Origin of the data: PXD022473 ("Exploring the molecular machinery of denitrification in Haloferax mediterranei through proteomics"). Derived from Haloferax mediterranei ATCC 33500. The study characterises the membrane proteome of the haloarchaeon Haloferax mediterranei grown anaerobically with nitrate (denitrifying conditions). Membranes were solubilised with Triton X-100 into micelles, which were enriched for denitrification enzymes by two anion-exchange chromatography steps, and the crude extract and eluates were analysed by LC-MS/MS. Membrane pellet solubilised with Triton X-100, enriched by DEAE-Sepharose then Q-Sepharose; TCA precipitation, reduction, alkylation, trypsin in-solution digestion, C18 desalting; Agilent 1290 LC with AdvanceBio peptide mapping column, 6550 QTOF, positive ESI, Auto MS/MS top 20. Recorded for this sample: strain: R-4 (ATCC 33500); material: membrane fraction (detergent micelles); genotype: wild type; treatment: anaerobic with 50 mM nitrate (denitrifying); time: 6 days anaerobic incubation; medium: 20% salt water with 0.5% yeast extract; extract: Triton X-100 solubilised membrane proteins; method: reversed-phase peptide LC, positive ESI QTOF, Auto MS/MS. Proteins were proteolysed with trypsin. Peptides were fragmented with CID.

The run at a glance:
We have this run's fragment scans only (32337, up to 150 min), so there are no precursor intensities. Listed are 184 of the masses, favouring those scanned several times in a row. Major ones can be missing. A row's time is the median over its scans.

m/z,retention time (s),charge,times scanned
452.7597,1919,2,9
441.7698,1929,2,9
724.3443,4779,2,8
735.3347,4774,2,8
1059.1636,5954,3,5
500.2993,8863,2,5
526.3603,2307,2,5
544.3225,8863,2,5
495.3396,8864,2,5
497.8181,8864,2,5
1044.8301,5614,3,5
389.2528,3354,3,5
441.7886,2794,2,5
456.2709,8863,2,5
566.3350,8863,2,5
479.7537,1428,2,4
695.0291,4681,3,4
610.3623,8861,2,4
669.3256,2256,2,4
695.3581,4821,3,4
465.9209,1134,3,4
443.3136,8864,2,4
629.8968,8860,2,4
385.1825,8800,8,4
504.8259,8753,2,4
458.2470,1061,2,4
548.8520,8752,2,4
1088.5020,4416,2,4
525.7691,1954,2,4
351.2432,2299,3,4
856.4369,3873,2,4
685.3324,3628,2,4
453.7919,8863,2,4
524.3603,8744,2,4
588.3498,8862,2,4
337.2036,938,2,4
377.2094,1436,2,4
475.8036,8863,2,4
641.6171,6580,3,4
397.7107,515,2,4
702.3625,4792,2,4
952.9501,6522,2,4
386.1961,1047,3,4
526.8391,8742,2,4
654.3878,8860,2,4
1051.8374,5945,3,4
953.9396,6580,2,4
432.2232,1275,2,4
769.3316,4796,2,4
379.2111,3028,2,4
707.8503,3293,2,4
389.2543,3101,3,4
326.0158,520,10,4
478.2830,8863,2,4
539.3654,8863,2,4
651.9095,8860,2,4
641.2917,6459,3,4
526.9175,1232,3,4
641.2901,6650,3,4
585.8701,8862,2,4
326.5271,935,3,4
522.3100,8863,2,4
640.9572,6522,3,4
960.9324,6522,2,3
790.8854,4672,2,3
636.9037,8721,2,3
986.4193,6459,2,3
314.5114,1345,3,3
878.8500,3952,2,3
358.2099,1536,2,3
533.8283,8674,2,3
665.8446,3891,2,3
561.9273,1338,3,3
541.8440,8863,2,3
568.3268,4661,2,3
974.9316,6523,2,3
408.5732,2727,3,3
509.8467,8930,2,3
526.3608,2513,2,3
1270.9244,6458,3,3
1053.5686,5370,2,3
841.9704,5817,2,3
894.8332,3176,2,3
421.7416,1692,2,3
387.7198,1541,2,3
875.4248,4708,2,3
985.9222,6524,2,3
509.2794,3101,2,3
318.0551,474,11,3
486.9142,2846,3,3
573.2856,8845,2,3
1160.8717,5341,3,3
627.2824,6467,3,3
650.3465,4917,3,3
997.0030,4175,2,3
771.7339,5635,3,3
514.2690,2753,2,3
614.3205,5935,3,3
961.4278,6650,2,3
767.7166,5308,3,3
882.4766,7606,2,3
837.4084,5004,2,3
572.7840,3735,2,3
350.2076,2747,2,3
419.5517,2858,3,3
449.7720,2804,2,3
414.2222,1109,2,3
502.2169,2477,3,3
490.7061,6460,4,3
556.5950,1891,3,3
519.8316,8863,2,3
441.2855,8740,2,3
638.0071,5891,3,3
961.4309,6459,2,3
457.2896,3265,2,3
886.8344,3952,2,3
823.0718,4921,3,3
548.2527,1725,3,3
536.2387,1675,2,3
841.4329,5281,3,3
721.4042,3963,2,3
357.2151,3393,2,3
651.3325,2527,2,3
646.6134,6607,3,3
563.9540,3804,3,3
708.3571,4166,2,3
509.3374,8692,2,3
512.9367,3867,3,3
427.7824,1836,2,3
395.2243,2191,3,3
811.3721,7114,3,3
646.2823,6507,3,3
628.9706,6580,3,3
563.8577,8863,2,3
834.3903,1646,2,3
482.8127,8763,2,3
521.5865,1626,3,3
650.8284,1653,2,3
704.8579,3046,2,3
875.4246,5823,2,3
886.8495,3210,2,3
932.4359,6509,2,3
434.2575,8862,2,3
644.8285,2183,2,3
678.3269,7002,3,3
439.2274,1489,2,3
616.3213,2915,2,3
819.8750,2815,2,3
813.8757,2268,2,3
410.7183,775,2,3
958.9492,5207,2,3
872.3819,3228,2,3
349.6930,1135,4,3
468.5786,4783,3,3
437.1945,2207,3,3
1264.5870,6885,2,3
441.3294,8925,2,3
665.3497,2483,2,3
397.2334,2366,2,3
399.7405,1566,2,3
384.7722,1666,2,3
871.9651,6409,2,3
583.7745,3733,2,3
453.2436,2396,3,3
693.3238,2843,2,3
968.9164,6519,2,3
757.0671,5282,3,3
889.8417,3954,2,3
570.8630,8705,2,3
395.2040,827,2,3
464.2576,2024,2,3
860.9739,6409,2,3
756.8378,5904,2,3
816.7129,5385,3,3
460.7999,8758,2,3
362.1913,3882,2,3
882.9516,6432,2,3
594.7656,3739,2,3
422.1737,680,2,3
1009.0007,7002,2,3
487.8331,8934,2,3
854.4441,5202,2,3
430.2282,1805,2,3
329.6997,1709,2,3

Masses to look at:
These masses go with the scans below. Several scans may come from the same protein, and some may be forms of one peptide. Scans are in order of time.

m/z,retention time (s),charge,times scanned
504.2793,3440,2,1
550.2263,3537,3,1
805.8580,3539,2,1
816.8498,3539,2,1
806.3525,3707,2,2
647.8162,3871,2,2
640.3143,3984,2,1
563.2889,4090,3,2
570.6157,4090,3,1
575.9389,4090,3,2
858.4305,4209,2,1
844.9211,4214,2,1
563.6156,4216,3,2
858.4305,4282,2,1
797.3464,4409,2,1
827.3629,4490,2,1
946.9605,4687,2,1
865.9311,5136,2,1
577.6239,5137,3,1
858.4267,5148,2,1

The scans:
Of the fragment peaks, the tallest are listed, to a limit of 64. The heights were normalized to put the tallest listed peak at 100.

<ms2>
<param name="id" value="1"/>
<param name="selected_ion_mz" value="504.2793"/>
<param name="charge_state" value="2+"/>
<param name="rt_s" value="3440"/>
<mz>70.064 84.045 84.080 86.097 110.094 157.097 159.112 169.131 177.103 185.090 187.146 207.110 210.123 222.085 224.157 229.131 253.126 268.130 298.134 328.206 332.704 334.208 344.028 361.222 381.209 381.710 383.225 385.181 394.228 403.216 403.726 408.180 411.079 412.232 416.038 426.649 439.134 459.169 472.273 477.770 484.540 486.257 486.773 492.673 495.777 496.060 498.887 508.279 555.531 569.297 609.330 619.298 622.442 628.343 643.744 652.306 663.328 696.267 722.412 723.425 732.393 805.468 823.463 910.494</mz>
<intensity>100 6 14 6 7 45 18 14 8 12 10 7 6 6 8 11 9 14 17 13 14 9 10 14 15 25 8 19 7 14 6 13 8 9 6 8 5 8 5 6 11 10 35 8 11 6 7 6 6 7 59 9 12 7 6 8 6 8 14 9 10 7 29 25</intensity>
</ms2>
Ions assigned: 361.222 [y3+ +SVR], 508.279 [y4+ +F], 609.330 [y5+ +T], 722.412 [y6+ +L], 823.463 [y7+ +T], 412.232 [y7++], 910.494 [y8+ +S], 185.090 [b2+ +PS], 805.468 [y7-H2O+], 403.726 [y7-NH3++], 268.130 [b3-H2O+], 381.209 [b4-H2O+], 157.097 [a2+], 403.216 [int STLT], 70.064 [immonium P], 86.097 [immonium L/I]
Ranking:
- PSTLTFSVR: 99%
From: Uncharacterized protein (HFX_2220, I3R6P9)

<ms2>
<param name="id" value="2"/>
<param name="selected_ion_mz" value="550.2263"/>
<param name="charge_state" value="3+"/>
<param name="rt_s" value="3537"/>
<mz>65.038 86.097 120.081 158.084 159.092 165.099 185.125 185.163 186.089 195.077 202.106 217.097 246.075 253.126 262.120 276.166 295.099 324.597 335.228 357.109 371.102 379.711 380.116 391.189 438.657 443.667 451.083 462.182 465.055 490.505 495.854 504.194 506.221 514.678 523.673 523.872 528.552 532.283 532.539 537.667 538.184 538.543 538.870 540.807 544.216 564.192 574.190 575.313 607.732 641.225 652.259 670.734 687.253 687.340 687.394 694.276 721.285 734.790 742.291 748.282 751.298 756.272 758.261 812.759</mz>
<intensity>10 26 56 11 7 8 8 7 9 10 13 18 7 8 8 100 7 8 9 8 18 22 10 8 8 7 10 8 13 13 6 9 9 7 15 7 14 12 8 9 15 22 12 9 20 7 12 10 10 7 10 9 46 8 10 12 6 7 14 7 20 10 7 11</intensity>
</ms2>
Ions assigned: 276.166 [y2+ +TR], 391.189 [y3+ +D], 575.313 [y5+ +AL], 742.291 [y6+ +E[+37.9469]], 694.276 [y12++], 751.298 [y13++ +N], 262.120 [b2+ +FN], 721.285 [b7+], 544.216 [precursor-H2O+++], 86.097 [immonium L/I], 120.081 [immonium F], 159.092 [immonium W]
Ranking:
- FNGDTGEWEALDTR, carrying a calcium ion in place of two protons (+37.947 Da) at an undetermined site: 90%
From: Uncharacterized protein (HFX_2220, I3R6P9)

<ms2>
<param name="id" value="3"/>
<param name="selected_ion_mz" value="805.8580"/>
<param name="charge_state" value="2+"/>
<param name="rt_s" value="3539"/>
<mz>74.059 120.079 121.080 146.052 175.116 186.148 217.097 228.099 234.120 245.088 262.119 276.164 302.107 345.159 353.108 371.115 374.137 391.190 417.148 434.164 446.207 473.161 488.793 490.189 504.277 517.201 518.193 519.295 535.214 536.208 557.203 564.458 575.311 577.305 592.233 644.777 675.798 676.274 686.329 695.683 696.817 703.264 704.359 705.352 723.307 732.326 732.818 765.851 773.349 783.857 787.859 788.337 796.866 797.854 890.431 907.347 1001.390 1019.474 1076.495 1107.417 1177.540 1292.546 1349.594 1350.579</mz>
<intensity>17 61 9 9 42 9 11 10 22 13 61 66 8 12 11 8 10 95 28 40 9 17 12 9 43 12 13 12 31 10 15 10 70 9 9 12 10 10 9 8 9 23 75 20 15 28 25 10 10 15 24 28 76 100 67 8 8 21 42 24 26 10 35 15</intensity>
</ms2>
Compared with scan 2, this peptide measures about 37.96 Da lighter. Recurring here: that scan's b2+, y2+, y3+ and y5+. Shifted by that mass, divided by the ion's charge: that scan's y13++ to 732.326.
Ions assigned: 175.116 [y1+ +R], 276.164 [y2+ +T], 391.190 [y3+ +D], 504.277 [y4+ +L], 575.311 [y5+ +A], 704.359 [y6+ +E], 890.431 [y7+ +W], 1019.474 [y8+ +E], 1076.495 [y9+ +G], 1177.540 [y10+ +T], 1292.546 [y11+ +D], 1349.594 [y12+ +G], 732.326 [y13++ +N], 262.119 [b2+ +FN], 434.164 [b4+ +GD], 535.214 [b5+ +T], 592.233 [b6+ +G], 907.347 [b8+ +EW], 1107.417 [b10+ +EA], 686.329 [y6-H2O+], 723.307 [y13-H2O++], 245.088 [b2-NH3+], 302.107 [b3-NH3+], 417.148 [b4-NH3+], 517.201 [b5-H2O+], 518.193 [b5-NH3+], 703.264 [b7-H2O+], 234.120 [a2+], 74.059 [immonium T], 120.079 [immonium F]
Ranking:
- FNGDTGEWEALDTR: 99%
From: Uncharacterized protein (HFX_2220, I3R6P9)

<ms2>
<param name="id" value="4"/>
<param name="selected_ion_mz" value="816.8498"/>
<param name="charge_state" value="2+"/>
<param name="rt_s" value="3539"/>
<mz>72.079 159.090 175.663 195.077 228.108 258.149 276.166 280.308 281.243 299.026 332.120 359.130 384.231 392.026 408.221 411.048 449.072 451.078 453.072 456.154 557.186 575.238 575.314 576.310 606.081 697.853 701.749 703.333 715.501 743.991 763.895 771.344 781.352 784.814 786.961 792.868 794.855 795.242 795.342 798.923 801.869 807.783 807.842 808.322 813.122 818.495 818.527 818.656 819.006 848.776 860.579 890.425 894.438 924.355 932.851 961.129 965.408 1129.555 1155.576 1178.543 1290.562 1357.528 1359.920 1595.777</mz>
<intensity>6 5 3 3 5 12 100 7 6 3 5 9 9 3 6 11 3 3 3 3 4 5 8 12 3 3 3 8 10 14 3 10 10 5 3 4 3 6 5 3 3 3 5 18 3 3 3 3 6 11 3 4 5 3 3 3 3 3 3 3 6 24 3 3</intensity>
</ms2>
Ions assigned: none made
Ranking: not identified

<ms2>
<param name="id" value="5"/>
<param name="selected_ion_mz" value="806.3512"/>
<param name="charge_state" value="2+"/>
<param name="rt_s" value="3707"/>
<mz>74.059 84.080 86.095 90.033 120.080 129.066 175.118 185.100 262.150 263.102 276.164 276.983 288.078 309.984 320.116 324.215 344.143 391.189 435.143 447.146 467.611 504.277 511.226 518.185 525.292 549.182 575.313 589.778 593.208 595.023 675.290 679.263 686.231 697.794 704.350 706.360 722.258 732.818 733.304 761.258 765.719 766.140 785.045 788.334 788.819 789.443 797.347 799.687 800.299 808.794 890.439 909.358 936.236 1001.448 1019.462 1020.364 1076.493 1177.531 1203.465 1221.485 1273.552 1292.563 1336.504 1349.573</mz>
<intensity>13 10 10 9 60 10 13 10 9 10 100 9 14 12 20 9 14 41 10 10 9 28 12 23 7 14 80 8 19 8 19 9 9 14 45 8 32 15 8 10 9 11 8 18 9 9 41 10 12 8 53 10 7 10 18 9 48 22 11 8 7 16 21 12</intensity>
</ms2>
Relative to scan 3, the neutral mass is about 0.99 Da heavier. Recurring here: scan 3's y5+, y6+, y7+, y8+, y9+, y10+, y11+ and y12+. Moved by the same mass, divided by the ion's charge: scan 3's b2+ to 263.102, b4+ to 435.143, b6+ to 593.208, y13++ to 732.818.
Ions assigned: 175.118 [y1+ +R], 276.164 [y2+ +T], 391.189 [y3+ +D], 504.277 [y4+ +L], 575.313 [y5+ +A], 704.350 [y6+ +E], 890.439 [y7+ +W], 1019.462 [y8+ +E], 1076.493 [y9+ +G], 1177.531 [y10+ +T], 1292.563 [y11+ +D], 1349.573 [y12+ +G], 675.290 [y12++], 732.818 [y13++ +N[+0.9840]], 263.102 [b2+ +FN[+0.9840]], 320.116 [b3+ +G], 435.143 [b4+ +D], 593.208 [b6+ +TG], 722.258 [b7+ +E], 1221.485 [b11+], 1336.504 [b12+ +D], 1001.448 [y8-H2O+], 518.185 [b5-H2O+], 1020.364 [b9-NH3+], 1203.465 [b11-H2O+], 797.347 [precursor-H2O++], 288.078 [int N[+0.9840]GD], 74.059 [immonium T], 86.095 [immonium L/I], 120.080 [immonium F]
Ranking:
- FN[+0.9840]GDTGEWEALDTR: 98%
From: Uncharacterized protein (HFX_2220, I3R6P9)

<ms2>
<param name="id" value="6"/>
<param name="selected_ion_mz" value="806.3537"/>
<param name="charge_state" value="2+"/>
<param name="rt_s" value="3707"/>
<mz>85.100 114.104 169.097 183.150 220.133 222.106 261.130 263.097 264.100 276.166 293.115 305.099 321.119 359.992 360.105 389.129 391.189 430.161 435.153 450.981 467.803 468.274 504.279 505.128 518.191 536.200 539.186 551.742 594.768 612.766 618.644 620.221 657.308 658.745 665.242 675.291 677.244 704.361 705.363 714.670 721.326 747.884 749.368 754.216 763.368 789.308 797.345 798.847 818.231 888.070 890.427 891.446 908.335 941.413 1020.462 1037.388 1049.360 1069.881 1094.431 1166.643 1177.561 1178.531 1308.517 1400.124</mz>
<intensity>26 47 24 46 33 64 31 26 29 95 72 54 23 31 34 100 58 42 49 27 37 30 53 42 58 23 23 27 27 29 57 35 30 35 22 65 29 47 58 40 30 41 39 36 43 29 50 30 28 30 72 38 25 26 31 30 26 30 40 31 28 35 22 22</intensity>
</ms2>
Same precursor as scan 5 and at about the same time. Shared peaks include that scan's b4+, y2+, y3+, y4+, y6+, y7+ and y12++.
Ions assigned: 276.166 [y2+ +TR], 391.189 [y3+ +D], 504.279 [y4+ +L], 704.361 [y6+ +EA], 890.427 [y7+ +W], 1177.561 [y10+ +TGE], 675.291 [y12++ +GD], 435.153 [b4+], 536.200 [b5+ +T], 908.335 [b8+ +GEW], 1037.388 [b9+ +E], 518.191 [b5-H2O+], 797.345 [precursor-H2O++], 389.129 [int N[+0.9840]GDT]
Ranking:
- FN[+0.9840]GDTGEWEALDTR: 98%
From: Uncharacterized protein (HFX_2220, I3R6P9)

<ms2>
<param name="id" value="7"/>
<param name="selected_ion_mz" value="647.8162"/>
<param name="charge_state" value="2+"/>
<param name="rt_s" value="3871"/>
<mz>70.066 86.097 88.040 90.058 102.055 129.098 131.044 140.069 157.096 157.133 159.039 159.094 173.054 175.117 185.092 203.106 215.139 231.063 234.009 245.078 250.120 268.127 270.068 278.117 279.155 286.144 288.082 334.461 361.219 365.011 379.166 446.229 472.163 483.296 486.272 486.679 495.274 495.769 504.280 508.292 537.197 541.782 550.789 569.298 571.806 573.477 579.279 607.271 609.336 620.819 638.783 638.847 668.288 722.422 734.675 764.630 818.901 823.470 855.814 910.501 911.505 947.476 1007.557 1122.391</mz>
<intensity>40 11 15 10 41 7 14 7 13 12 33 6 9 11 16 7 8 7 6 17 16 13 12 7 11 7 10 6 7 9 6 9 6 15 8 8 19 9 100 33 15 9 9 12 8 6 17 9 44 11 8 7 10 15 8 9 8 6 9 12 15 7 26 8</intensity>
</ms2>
Against scan 1, the neutral mass is about 287.07 Da heavier. The peaks in common include that scan's y3+, y4+, y5+, y6+, y7+ and y8+. Moved by the same mass: scan 1's b2+ to 472.163 (b4+ here).
Ions assigned: 175.117 [y1+ +R], 361.219 [y3+ +SV], 508.292 [y4+ +F], 609.336 [y5+ +T], 722.422 [y6+ +L], 823.470 [y7+ +T], 910.501 [y8+ +S], 1007.557 [y9+ +P], 504.280 [y9++], 159.039 [b1+ +[+43.0058]-D], 288.082 [b2+ +E], 472.163 [b4+ +PS], 495.274 [y9-H2O++], 495.769 [y9-NH3++], 270.068 [b2-H2O+], 668.288 [b6-H2O+], 131.044 [a1+], 157.096 [int PS-CO], 185.092 [int PS], 215.139 [int TL], 70.066 [immonium P], 86.097 [immonium L/I], 88.040 [immonium D], 102.055 [immonium E]
Ranking:
- [+43.0058]-DEPSTLTFSVR: 85%
From: Uncharacterized protein (HFX_2220, I3R6P9)

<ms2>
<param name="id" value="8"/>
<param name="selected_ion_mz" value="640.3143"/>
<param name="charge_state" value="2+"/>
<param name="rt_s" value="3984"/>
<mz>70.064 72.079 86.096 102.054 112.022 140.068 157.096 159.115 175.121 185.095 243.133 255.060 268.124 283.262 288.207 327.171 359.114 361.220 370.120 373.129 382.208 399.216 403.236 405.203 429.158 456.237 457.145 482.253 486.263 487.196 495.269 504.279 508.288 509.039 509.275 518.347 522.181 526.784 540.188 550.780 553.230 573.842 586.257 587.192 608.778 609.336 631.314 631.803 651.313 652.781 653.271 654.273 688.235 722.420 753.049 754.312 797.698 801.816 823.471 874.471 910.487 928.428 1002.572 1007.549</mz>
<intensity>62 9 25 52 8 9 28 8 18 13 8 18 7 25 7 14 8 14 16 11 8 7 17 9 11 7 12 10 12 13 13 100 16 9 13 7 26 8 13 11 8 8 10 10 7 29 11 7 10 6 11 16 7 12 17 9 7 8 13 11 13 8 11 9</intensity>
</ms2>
Against scan 7, the neutral mass is about 15.00 Da lighter. Shared peaks include that scan's y3+, y4+, y5+, y6+, y7+, y8+, y9+ and y9++.
Ions assigned: 175.121 [y1+ +R], 361.220 [y3+ +SV], 508.288 [y4+ +F], 609.336 [y5+ +T], 722.420 [y6+ +L], 823.471 [y7+ +T], 910.487 [y8+ +S], 1007.549 [y9+ +P], 504.279 [y9++], 370.120 [b3+ +[+27.9949]-DEP], 403.236 [y7-H2O++], 495.269 [y9-H2O++], 255.060 [b2-H2O+], 540.188 [b5-H2O+], 653.271 [b6-H2O+], 631.314 [precursor-H2O++], 631.803 [precursor-NH3++], 70.064 [immonium P], 72.079 [immonium V], 86.096 [immonium L/I], 102.054 [immonium E]
Ranking:
- [+27.9949]-DEPSTLTFSVR: 85%
From: Uncharacterized protein (HFX_2220, I3R6P9)

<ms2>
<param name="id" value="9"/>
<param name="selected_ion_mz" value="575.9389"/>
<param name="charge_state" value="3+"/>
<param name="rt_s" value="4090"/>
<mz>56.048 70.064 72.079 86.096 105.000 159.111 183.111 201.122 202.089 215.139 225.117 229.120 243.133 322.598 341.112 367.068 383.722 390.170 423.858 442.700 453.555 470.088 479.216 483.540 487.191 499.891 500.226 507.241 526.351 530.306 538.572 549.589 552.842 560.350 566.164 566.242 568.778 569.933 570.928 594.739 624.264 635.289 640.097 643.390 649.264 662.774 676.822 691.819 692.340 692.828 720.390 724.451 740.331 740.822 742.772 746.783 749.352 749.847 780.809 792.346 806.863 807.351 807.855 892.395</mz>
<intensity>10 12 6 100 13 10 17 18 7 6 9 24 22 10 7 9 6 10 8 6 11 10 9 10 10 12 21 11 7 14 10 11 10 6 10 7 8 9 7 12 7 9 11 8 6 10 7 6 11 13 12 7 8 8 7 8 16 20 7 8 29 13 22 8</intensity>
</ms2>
Ions assigned: 530.306 [y4+], 643.390 [y5+ +L], 635.289 [y11++], 749.352 [y13++ +DL], 806.863 [y14++ +D], 229.120 [b2+ +LD], 201.122 [a2+], 569.933 [precursor-H2O+++], 72.079 [immonium V], 86.096 [immonium L/I], 749.847 [y13++ 13C]
Ranking:
- LDDLDLSASDLQVQR with a calcium ion in place of two protons (+37.947 Da); the site is not settled: 30%
From: Uncharacterized protein (HFX_2220, I3R6P9), if the peptide is right

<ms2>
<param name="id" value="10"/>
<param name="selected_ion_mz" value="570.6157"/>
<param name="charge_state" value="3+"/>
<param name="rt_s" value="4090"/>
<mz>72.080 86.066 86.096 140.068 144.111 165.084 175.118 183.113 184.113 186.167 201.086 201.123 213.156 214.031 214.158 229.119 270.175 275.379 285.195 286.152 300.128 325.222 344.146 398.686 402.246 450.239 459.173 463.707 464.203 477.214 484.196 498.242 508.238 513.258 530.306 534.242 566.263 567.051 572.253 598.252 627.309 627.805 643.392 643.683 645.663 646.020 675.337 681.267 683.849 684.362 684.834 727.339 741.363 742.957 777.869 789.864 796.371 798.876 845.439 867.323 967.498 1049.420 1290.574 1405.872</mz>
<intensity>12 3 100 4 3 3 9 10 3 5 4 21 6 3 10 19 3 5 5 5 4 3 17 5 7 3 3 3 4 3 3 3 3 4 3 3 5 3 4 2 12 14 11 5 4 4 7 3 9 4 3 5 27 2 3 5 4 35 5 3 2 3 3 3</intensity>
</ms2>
Ions assigned: none made
Ranking: none found

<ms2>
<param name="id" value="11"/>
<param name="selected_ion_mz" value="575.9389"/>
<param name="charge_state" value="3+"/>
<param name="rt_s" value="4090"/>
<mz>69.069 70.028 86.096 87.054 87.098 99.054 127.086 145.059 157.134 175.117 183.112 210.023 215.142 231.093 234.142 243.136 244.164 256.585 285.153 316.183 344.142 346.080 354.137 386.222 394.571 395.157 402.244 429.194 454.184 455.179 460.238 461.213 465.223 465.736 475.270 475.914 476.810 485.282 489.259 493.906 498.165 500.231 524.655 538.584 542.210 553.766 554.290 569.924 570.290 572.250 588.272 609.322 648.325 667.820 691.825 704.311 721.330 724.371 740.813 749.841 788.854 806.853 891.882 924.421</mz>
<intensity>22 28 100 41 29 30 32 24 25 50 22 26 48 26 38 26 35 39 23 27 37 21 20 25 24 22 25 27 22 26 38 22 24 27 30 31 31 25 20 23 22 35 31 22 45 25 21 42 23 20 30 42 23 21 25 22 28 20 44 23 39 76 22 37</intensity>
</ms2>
Ions assigned: none made
Ranking: not identified

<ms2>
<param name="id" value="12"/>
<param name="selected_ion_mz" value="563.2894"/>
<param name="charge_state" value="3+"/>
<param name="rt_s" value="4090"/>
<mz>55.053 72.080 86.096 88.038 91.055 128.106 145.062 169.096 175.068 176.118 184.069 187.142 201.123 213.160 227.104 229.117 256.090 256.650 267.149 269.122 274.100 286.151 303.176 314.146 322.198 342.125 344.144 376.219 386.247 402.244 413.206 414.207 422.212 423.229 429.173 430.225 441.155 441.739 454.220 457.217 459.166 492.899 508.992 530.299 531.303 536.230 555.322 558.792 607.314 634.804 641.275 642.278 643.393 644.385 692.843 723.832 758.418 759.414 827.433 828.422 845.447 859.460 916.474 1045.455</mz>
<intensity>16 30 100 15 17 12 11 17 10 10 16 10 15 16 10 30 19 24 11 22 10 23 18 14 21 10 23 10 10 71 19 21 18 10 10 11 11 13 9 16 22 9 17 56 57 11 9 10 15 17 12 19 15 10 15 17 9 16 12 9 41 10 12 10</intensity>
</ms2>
Ions assigned: 303.176 [y2+ +QR], 402.244 [y3+ +V], 530.299 [y4+ +Q], 643.393 [y5+ +L], 322.198 [y5++], 758.418 [y6+ +D], 845.447 [y7+ +S], 423.229 [y7++], 916.474 [y8+ +A], 229.117 [b2+ +LD], 344.144 [b3+ +D], 1045.455 [b10+], 286.151 [y2-NH3+], 827.433 [y7-H2O+], 828.422 [y7-NH3+], 607.314 [y11-H2O++], 201.123 [a2+], 256.090 [int ASD-H2O], 274.100 [int ASD], 459.166 [int DDLD], 72.080 [immonium V], 86.096 [immonium L/I], 88.038 [immonium D]
Ranking:
- LDDLDLSASDLQVQR: 99%
From: Uncharacterized protein (HFX_2220, I3R6P9)

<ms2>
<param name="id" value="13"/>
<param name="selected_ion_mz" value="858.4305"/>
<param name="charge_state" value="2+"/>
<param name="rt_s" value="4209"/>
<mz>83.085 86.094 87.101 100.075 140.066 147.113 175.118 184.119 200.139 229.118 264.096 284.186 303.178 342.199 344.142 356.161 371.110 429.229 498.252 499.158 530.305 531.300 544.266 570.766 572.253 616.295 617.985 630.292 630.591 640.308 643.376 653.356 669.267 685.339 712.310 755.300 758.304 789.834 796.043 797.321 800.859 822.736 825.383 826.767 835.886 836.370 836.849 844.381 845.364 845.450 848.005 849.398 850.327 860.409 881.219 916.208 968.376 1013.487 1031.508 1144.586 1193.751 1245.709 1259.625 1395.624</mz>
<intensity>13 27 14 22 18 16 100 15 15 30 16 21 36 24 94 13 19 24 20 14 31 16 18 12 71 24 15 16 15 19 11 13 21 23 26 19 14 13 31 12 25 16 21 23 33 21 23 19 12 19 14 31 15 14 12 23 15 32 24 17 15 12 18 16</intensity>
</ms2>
Relative to scan 12, the neutral mass is about 28.00 Da heavier. Recurring here: scan 12's b2+, b3+, y2+, y4+ and y7+.
Ions assigned: 175.118 [y1+ +R], 303.178 [y2+ +Q], 530.305 [y4+ +QV], 643.376 [y5+ +L], 845.450 [y7+ +SD], 1031.508 [y9+ +S[+27.9949]A], 1144.586 [y10+ +L], 1259.625 [y11+ +D], 229.118 [b2+ +LD], 344.142 [b3+ +D], 572.253 [b5+ +LD], 685.339 [b6+ +L], 1013.487 [y9-H2O+], 342.199 [int LDL], 86.094 [immonium L/I]
Ranking:
- LDDLDLS[+27.9949]ASDLQVQR: 85%
From: Uncharacterized protein (HFX_2220, I3R6P9)

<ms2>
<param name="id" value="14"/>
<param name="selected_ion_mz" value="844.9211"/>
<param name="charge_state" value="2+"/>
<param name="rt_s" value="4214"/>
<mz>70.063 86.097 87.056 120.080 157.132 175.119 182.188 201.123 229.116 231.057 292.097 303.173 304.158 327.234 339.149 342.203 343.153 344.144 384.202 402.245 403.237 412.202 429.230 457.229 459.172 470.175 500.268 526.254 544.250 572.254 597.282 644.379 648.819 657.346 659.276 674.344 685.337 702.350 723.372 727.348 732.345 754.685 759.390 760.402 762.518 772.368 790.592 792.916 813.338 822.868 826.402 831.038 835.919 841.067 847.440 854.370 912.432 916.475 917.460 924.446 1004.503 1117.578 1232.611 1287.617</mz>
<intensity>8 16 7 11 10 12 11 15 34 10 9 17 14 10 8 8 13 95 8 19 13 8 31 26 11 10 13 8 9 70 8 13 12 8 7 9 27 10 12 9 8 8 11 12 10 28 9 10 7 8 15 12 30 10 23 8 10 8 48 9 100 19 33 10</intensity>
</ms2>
Against scan 12, this peptide measures about 0.98 Da heavier. Shared peaks include that scan's b2+, b3+, y2+ and y3+. Moved by the same mass: that scan's y5+ to 644.379, y6+ to 759.390, y8+ to 917.460.
Ions assigned: 175.119 [y1+ +R], 303.173 [y2+ +Q], 402.245 [y3+ +V], 644.379 [y5+ +LQ[+0.9840]], 759.390 [y6+ +D], 917.460 [y8+ +AS], 1004.503 [y9+ +S], 1117.578 [y10+ +L], 1232.611 [y11+ +D], 229.116 [b2+ +LD], 344.144 [b3+ +D], 457.229 [b4+ +L], 572.254 [b5+ +D], 685.337 [b6+ +L], 772.368 [b7+ +S], 1287.617 [b12+], 912.432 [b9-H2O+], 201.123 [a2+], 429.230 [a4+], 657.346 [a6+], 835.919 [precursor-H2O++], 342.203 [int LDL], 459.172 [int DDLD], 86.097 [immonium L/I]
Ranking:
- LDDLDLSASDLQ[+0.9840]VQR: 80%
- LDDLDLSASDLQVQ[+0.9840]R: 15%
From: Uncharacterized protein (HFX_2220, I3R6P9)

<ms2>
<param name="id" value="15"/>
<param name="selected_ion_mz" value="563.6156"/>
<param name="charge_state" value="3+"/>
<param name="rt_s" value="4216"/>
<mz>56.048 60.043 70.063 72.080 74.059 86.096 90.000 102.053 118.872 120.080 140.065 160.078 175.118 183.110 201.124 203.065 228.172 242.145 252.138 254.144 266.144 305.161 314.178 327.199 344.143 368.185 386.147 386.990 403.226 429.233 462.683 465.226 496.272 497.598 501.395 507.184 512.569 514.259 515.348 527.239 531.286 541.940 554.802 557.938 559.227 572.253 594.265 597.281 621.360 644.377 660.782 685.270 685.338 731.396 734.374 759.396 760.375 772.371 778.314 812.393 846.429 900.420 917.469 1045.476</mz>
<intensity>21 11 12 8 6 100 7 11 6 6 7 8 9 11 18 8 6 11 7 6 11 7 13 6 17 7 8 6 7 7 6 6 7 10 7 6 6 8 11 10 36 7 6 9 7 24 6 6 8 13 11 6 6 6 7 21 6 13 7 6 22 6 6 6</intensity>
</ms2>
Against scan 12, the neutral mass is about 0.98 Da heavier. Shared peaks include that scan's b3+ and b10+. Moved by the same mass: scan 12's y3+ to 403.226, y4+ to 531.286, y5+ to 644.377, y6+ to 759.396, y7+ to 846.429.
Ions assigned: 175.118 [y1+ +R], 403.226 [y3+ +VQ[+0.9840]], 531.286 [y4+ +Q], 266.144 [y4++], 644.377 [y5+ +L], 759.396 [y6+ +D], 846.429 [y7+ +S], 917.469 [y8+ +A], 344.143 [b3+ +LDD], 572.253 [b5+ +LD], 685.338 [b6+ +L], 772.371 [b7+ +S], 1045.476 [b10+ +ASD], 514.259 [y4-NH3+], 314.178 [y5-NH3++], 201.124 [a2+], 557.938 [precursor-NH3+++], 203.065 [int SD], 429.233 [int LDLS], 72.080 [immonium V], 86.096 [immonium L/I]
Ranking:
- LDDLDLSASDLQVQ[+0.9840]R: 95%
From: Uncharacterized protein (HFX_2220, I3R6P9)

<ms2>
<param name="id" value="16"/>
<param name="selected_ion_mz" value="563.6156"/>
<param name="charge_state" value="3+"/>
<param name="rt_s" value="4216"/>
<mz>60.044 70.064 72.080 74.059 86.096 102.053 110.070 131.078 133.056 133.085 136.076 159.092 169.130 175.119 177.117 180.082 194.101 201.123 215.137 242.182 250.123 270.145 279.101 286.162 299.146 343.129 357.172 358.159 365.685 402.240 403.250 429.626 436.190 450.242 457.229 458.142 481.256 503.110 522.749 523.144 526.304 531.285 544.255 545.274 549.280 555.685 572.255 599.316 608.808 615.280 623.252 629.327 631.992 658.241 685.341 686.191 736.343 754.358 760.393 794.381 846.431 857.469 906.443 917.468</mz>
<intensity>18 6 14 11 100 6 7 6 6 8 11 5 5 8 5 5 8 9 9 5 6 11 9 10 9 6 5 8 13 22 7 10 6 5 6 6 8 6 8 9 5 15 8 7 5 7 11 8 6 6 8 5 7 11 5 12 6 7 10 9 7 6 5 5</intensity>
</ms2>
The same precursor as scan 15 and at about the same time. A modification may sit on another residue here, which would move the fragments between the two sites. The peaks in common include that scan's b5+, b6+, y1+, y4+, y7+ and y8+.
Ions assigned: 175.119 [y1+ +R], 531.285 [y4+ +Q[+0.9840]VQ], 846.431 [y7+ +SDL], 917.468 [y8+ +A], 457.229 [b4+], 572.255 [b5+ +D], 685.341 [b6+ +L], 754.358 [b7-H2O+], 201.123 [a2+], 358.159 [int DLQ[+0.9840]], 60.044 [immonium S], 72.080 [immonium V], 86.096 [immonium L/I]
Ranking:
- LDDLDLSASDLQ[+0.9840]VQR: 90%
- LDDLDLSASDLQVQ[+0.9840]R: 5%
From: Uncharacterized protein (HFX_2220, I3R6P9)

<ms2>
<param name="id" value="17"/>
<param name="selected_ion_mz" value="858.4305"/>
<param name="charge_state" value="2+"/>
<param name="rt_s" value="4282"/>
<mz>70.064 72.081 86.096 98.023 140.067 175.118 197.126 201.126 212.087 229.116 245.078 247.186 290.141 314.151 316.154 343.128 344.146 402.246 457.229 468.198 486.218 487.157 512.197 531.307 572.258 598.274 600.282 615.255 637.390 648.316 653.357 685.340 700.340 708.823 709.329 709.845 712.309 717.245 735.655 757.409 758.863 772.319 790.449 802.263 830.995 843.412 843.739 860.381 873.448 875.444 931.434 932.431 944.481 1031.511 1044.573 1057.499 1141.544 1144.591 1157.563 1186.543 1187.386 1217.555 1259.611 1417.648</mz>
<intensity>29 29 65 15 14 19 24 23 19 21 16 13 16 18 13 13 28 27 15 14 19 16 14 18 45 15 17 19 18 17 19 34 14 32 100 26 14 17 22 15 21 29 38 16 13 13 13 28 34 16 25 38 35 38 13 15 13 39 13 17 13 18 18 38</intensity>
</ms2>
The same precursor as scan 13. A modification may sit on another residue here, which would move the fragments between the two sites. Recurring here: that scan's b2+, b3+, b5+, b6+, y1+, y9+, y10+ and y11+.
Ions assigned: 175.118 [y1+ +R], 402.246 [y3+ +VQ], 873.448 [y7+], 944.481 [y8+ +A], 1031.511 [y9+ +S], 1144.591 [y10+ +L], 1259.611 [y11+ +D], 229.116 [b2+ +LD], 344.146 [b3+ +D], 457.229 [b4+ +L], 572.258 [b5+ +D], 685.340 [b6+ +L], 843.412 [b8+ +SA], 1186.543 [b11+ +S[+27.9949]DL], 201.126 [a2+], 316.154 [a3+], 72.081 [immonium V], 86.096 [immonium L/I]
Ranking:
- LDDLDLSAS[+27.9949]DLQVQR: 85%
From: Uncharacterized protein (HFX_2220, I3R6P9)

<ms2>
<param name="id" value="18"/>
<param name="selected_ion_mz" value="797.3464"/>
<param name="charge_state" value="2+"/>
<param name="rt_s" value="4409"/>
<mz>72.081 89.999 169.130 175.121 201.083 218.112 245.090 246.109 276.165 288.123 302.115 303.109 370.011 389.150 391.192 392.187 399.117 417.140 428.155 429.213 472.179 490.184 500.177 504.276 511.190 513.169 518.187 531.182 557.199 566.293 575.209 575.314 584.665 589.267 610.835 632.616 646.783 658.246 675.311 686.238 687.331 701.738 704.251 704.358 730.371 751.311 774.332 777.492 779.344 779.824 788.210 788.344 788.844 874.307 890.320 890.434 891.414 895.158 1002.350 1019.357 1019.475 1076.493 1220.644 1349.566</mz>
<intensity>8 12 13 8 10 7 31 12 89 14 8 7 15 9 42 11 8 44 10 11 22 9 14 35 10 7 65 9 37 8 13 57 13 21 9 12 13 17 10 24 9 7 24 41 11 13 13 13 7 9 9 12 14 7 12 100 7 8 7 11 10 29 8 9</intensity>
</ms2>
Against scan 3, the neutral mass is about 17.02 Da lighter. Recurring here: scan 3's y2+, y3+, y4+, y5+, y6+, y7+, y8+ and y9+. Moved by the same mass: that scan's b2+ to 245.090, b4+ to 417.140, b5+ to 518.187, b6+ to 575.209, b8+ to 890.320.
Ions assigned: 175.121 [y1+ +R], 276.165 [y2+ +T], 391.192 [y3+ +D], 504.276 [y4+ +L], 575.314 [y5+ +A], 704.358 [y6+ +E], 890.434 [y7+ +W], 1019.475 [y8+ +E], 1076.493 [y9+ +G], 589.267 [y10++ +T], 646.783 [y11++ +D], 675.311 [y12++ +G], 245.090 [b2+ +FN[-17.0265]], 302.115 [b3+ +G], 417.140 [b4+ +D], 518.187 [b5+ +T], 575.209 [b6+ +G], 704.251 [b7+ +E], 890.320 [b8+ +W], 1019.357 [b9+ +E], 687.331 [y6-NH3+], 500.177 [b5-H2O+], 557.199 [b6-H2O+], 686.238 [b7-H2O+], 1002.350 [b9-NH3+], 788.344 [precursor-H2O++], 788.844 [precursor-NH3++]
Ranking:
- FN[-17.0265]GDTGEWEALDTR: 75%
From: Uncharacterized protein (HFX_2220, I3R6P9), if the peptide is right

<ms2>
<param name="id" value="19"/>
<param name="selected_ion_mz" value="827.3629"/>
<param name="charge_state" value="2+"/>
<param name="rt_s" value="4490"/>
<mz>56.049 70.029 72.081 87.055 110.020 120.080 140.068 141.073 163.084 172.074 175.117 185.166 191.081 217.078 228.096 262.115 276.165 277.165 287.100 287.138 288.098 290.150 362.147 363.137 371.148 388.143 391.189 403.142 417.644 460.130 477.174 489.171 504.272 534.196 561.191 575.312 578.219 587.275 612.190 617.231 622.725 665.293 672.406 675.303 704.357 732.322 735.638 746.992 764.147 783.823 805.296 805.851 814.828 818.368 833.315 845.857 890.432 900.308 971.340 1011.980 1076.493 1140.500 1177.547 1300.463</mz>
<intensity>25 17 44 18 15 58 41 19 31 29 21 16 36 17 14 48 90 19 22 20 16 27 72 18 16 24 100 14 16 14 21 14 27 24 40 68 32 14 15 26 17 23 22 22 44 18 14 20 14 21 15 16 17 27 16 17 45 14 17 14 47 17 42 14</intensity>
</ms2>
Against scan 3, this peptide measures about 43.01 Da heavier. The peaks in common include that scan's y3+, y4+, y5+, y6+, y7+, y9+, y10+ and y13++. Shifted by that mass: that scan's b4+ to 477.174, b5+ to 578.219.
Ions assigned: 175.117 [y1+ +R], 276.165 [y2+ +T], 391.189 [y3+ +D], 504.272 [y4+ +L], 575.312 [y5+ +A], 704.357 [y6+ +E], 890.432 [y7+ +W], 1076.493 [y9+ +GE], 1177.547 [y10+ +T], 675.303 [y12++ +GD], 732.322 [y13++ +N], 191.081 [b1+ +[+43.0058]-F], 362.147 [b3+ +NG], 477.174 [b4+ +D], 578.219 [b5+ +T], 288.098 [b2-NH3+], 561.191 [b5-NH3+], 617.231 [b6-H2O+], 163.084 [a1+], 818.368 [precursor-H2O++], 287.100 [int NGD], 388.143 [int NGDT], 403.142 [int DTGE], 87.055 [immonium N], 120.080 [immonium F]
Ranking:
- [+43.0058]-FNGDTGEWEALDTR: 90%
From: Uncharacterized protein (HFX_2220, I3R6P9)

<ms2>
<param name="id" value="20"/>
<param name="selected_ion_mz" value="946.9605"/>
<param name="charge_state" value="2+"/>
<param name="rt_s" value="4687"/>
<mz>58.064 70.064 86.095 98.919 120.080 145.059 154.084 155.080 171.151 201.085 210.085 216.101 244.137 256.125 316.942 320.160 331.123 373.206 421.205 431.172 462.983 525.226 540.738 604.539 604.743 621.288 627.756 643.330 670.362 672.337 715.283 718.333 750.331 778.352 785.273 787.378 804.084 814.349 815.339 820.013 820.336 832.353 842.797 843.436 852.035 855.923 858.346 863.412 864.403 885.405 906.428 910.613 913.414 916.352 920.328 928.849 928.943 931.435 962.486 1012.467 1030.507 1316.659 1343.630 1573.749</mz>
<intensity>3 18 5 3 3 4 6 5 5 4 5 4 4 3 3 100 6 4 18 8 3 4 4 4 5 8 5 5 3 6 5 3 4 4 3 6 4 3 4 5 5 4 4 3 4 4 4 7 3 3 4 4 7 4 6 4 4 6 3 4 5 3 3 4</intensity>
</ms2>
Ions assigned: 320.160 [y3+ +PGF], 421.205 [y4+ +T], 621.288 [y6+ +AE], 750.331 [y7+ +E], 863.412 [y8+ +L], 962.486 [y9+ +V], 832.353 [b8+], 931.435 [b9+ +V], 1030.507 [b10+ +V], 1573.749 [b15+], 814.349 [b8-H2O+], 815.339 [b8-NH3+], 913.414 [b9-H2O+], 171.151 [a2+], 155.080 [int PG], 201.085 [int EA], 331.123 [int NES], 70.064 [immonium P], 86.095 [immonium L/I], 120.080 [immonium F]
Ranking:
- VVNESSDTVVLEAETPGF: 90%
From: Uncharacterized protein (HFX_2220, I3R6P9)

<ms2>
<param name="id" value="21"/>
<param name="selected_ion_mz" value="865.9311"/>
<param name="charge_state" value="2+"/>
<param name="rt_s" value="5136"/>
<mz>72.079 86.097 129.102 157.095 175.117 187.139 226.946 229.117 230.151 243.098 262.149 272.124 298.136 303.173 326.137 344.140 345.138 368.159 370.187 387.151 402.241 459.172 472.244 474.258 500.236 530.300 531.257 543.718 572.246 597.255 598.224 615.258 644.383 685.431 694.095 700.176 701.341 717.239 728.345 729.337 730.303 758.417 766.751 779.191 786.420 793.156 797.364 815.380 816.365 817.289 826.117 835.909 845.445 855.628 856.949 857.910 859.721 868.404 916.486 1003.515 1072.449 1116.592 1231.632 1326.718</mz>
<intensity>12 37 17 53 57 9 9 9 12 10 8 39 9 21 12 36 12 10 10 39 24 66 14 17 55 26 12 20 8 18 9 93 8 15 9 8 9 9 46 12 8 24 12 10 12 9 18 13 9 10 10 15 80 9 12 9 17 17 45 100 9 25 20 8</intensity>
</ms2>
Compared with scan 12, the neutral mass is about 43.00 Da heavier. Recurring here: scan 12's y2+, y3+, y4+, y6+, y7+ and y8+. Shifted by that mass: that scan's b2+ to 272.124, b3+ to 387.151.
Ions assigned: 175.117 [y1+ +R], 303.173 [y2+ +Q], 402.241 [y3+ +V], 530.300 [y4+ +Q], 758.417 [y6+ +DL], 845.445 [y7+ +S], 916.486 [y8+ +A], 1003.515 [y9+ +S], 1116.592 [y10+ +L], 1231.632 [y11+ +D], 157.095 [b1+ +[+43.0058]-L], 272.124 [b2+ +D], 387.151 [b3+ +D], 500.236 [b4+ +L], 615.258 [b5+ +D], 728.345 [b6+ +L], 815.380 [b7+ +S], 1326.718 [y12-H2O+], 597.255 [b5-H2O+], 797.364 [b7-H2O+], 868.404 [b8-H2O+], 129.102 [a1+], 229.117 [int DL], 459.172 [int DDLD], 72.079 [immonium V], 86.097 [immonium L/I]
Ranking:
- [+43.0058]-LDDLDLSASDLQVQR: 85%
From: Uncharacterized protein (HFX_2220, I3R6P9)

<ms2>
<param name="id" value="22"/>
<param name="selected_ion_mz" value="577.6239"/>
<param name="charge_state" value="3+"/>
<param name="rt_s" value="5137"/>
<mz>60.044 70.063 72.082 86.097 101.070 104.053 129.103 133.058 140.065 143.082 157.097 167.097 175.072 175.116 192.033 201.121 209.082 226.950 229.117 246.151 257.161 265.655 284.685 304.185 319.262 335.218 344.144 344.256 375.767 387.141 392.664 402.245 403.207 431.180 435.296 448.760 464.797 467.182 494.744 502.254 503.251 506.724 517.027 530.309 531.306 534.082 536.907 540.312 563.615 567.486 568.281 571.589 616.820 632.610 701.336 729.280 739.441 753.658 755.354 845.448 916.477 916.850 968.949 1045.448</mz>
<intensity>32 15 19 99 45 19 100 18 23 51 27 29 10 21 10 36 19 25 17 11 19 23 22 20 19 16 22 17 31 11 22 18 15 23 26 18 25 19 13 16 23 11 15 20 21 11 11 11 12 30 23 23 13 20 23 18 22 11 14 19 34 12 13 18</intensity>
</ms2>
The same neutral mass and time as scan 21, whose b3+, y3+, y4+, y7+ and y8+ are here too. So this is probably the same peptide, though this scan can't settle it alone.
Ions assigned: none made
Ranking: not identified

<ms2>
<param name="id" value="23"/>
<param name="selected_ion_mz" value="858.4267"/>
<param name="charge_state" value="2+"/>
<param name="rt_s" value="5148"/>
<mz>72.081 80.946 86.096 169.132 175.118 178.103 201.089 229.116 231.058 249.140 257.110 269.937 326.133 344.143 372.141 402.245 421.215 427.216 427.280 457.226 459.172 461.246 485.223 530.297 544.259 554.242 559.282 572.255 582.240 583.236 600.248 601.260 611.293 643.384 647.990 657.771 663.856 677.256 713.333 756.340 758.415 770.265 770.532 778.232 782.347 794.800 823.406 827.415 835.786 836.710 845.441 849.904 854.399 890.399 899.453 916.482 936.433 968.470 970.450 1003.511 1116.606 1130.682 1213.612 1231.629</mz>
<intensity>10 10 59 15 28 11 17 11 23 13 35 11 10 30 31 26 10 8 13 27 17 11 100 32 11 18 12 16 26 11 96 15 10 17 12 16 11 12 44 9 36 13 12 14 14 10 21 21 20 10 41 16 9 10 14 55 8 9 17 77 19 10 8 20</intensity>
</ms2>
Same precursor as scan 13, but 16 min later. A modification may sit on another residue here, which would move the fragments between the two sites. The peaks in common include that scan's y1+, y4+, y5+ and y7+.
Ions assigned: 175.118 [y1+ +R], 402.245 [y3+ +VQ], 530.297 [y4+ +Q], 643.384 [y5+ +L], 758.415 [y6+ +D], 845.441 [y7+ +S], 916.482 [y8+ +A], 1003.511 [y9+ +S], 1116.606 [y10+ +L], 1231.629 [y11+ +D], 257.110 [b2+ +[+27.9949]-LD], 372.141 [b3+ +D], 485.223 [b4+ +L], 600.248 [b5+ +D], 713.333 [b6+ +L], 899.453 [y8-NH3+], 1213.612 [y11-H2O+], 663.856 [y12-H2O++], 582.240 [b5-H2O+], 782.347 [b7-H2O+], 229.116 [a2+], 344.143 [a3+], 457.226 [a4+], 572.255 [a5+], 849.904 [precursor-NH3++], 459.172 [int DDLD], 72.081 [immonium V], 86.096 [immonium L/I]
Ranking:
- [+27.9949]-LDDLDLSASDLQVQR: 85%
From: Uncharacterized protein (HFX_2220, I3R6P9)

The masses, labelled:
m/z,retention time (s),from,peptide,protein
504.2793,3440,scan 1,PSTLTFSVR,Uncharacterized protein (I3R6P9)
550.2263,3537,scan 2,FNGDTGEWEALDTR with a calcium ion in place of two protons (+37.947 Da) (unlocalised),Uncharacterized protein (I3R6P9)
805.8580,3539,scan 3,FNGDTGEWEALDTR,Uncharacterized protein (I3R6P9)
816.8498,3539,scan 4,unlabelled,-
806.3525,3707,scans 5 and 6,FN[+0.9840]GDTGEWEALDTR,Uncharacterized protein (I3R6P9)
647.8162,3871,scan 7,[+43.0058]-DEPSTLTFSVR,Uncharacterized protein (I3R6P9)
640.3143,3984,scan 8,[+27.9949]-DEPSTLTFSVR,Uncharacterized protein (I3R6P9)
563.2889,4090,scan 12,LDDLDLSASDLQVQR,Uncharacterized protein (I3R6P9)
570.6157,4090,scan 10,unlabelled,-
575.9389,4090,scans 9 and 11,LDDLDLSASDLQVQR + a calcium ion in place of two protons (+37.947 Da) (site open) (only a guess),"Uncharacterized protein (I3R6P9), if the peptide is right"
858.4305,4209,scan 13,LDDLDLS[+27.9949]ASDLQVQR,Uncharacterized protein (I3R6P9)
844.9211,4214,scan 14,LDDLDLSASDLQ[+0.9840]VQR (site uncertain),Uncharacterized protein (I3R6P9)
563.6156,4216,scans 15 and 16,LDDLDLSASDLQVQ[+0.9840]R,Uncharacterized protein (I3R6P9)
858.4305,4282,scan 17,LDDLDLSAS[+27.9949]DLQVQR,Uncharacterized protein (I3R6P9)
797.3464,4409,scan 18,FN[-17.0265]GDTGEWEALDTR (uncertain),"Uncharacterized protein (I3R6P9), if the peptide is right"
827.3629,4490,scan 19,[+43.0058]-FNGDTGEWEALDTR,Uncharacterized protein (I3R6P9)
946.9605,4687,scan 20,VVNESSDTVVLEAETPGF,Uncharacterized protein (I3R6P9)
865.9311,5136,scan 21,[+43.0058]-LDDLDLSASDLQVQR,Uncharacterized protein (I3R6P9)
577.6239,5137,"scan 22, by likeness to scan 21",[+43.0058]-LDDLDLSASDLQVQR,Uncharacterized protein (I3R6P9)
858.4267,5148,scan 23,[+27.9949]-LDDLDLSASDLQVQR,Uncharacterized protein (I3R6P9)

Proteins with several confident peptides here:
- Scans 1, 2, 3, 5, 6, 7, 8, 12, 13, 14, 15, 16, 17, 19, 20, 21 and 23: 5 peptides of Uncharacterized protein (HFX_2220, I3R6P9). These scans cover residues 2110-2120 and 2124-2170 of its 2245 residues. Scans 9 and 18 may belong here too.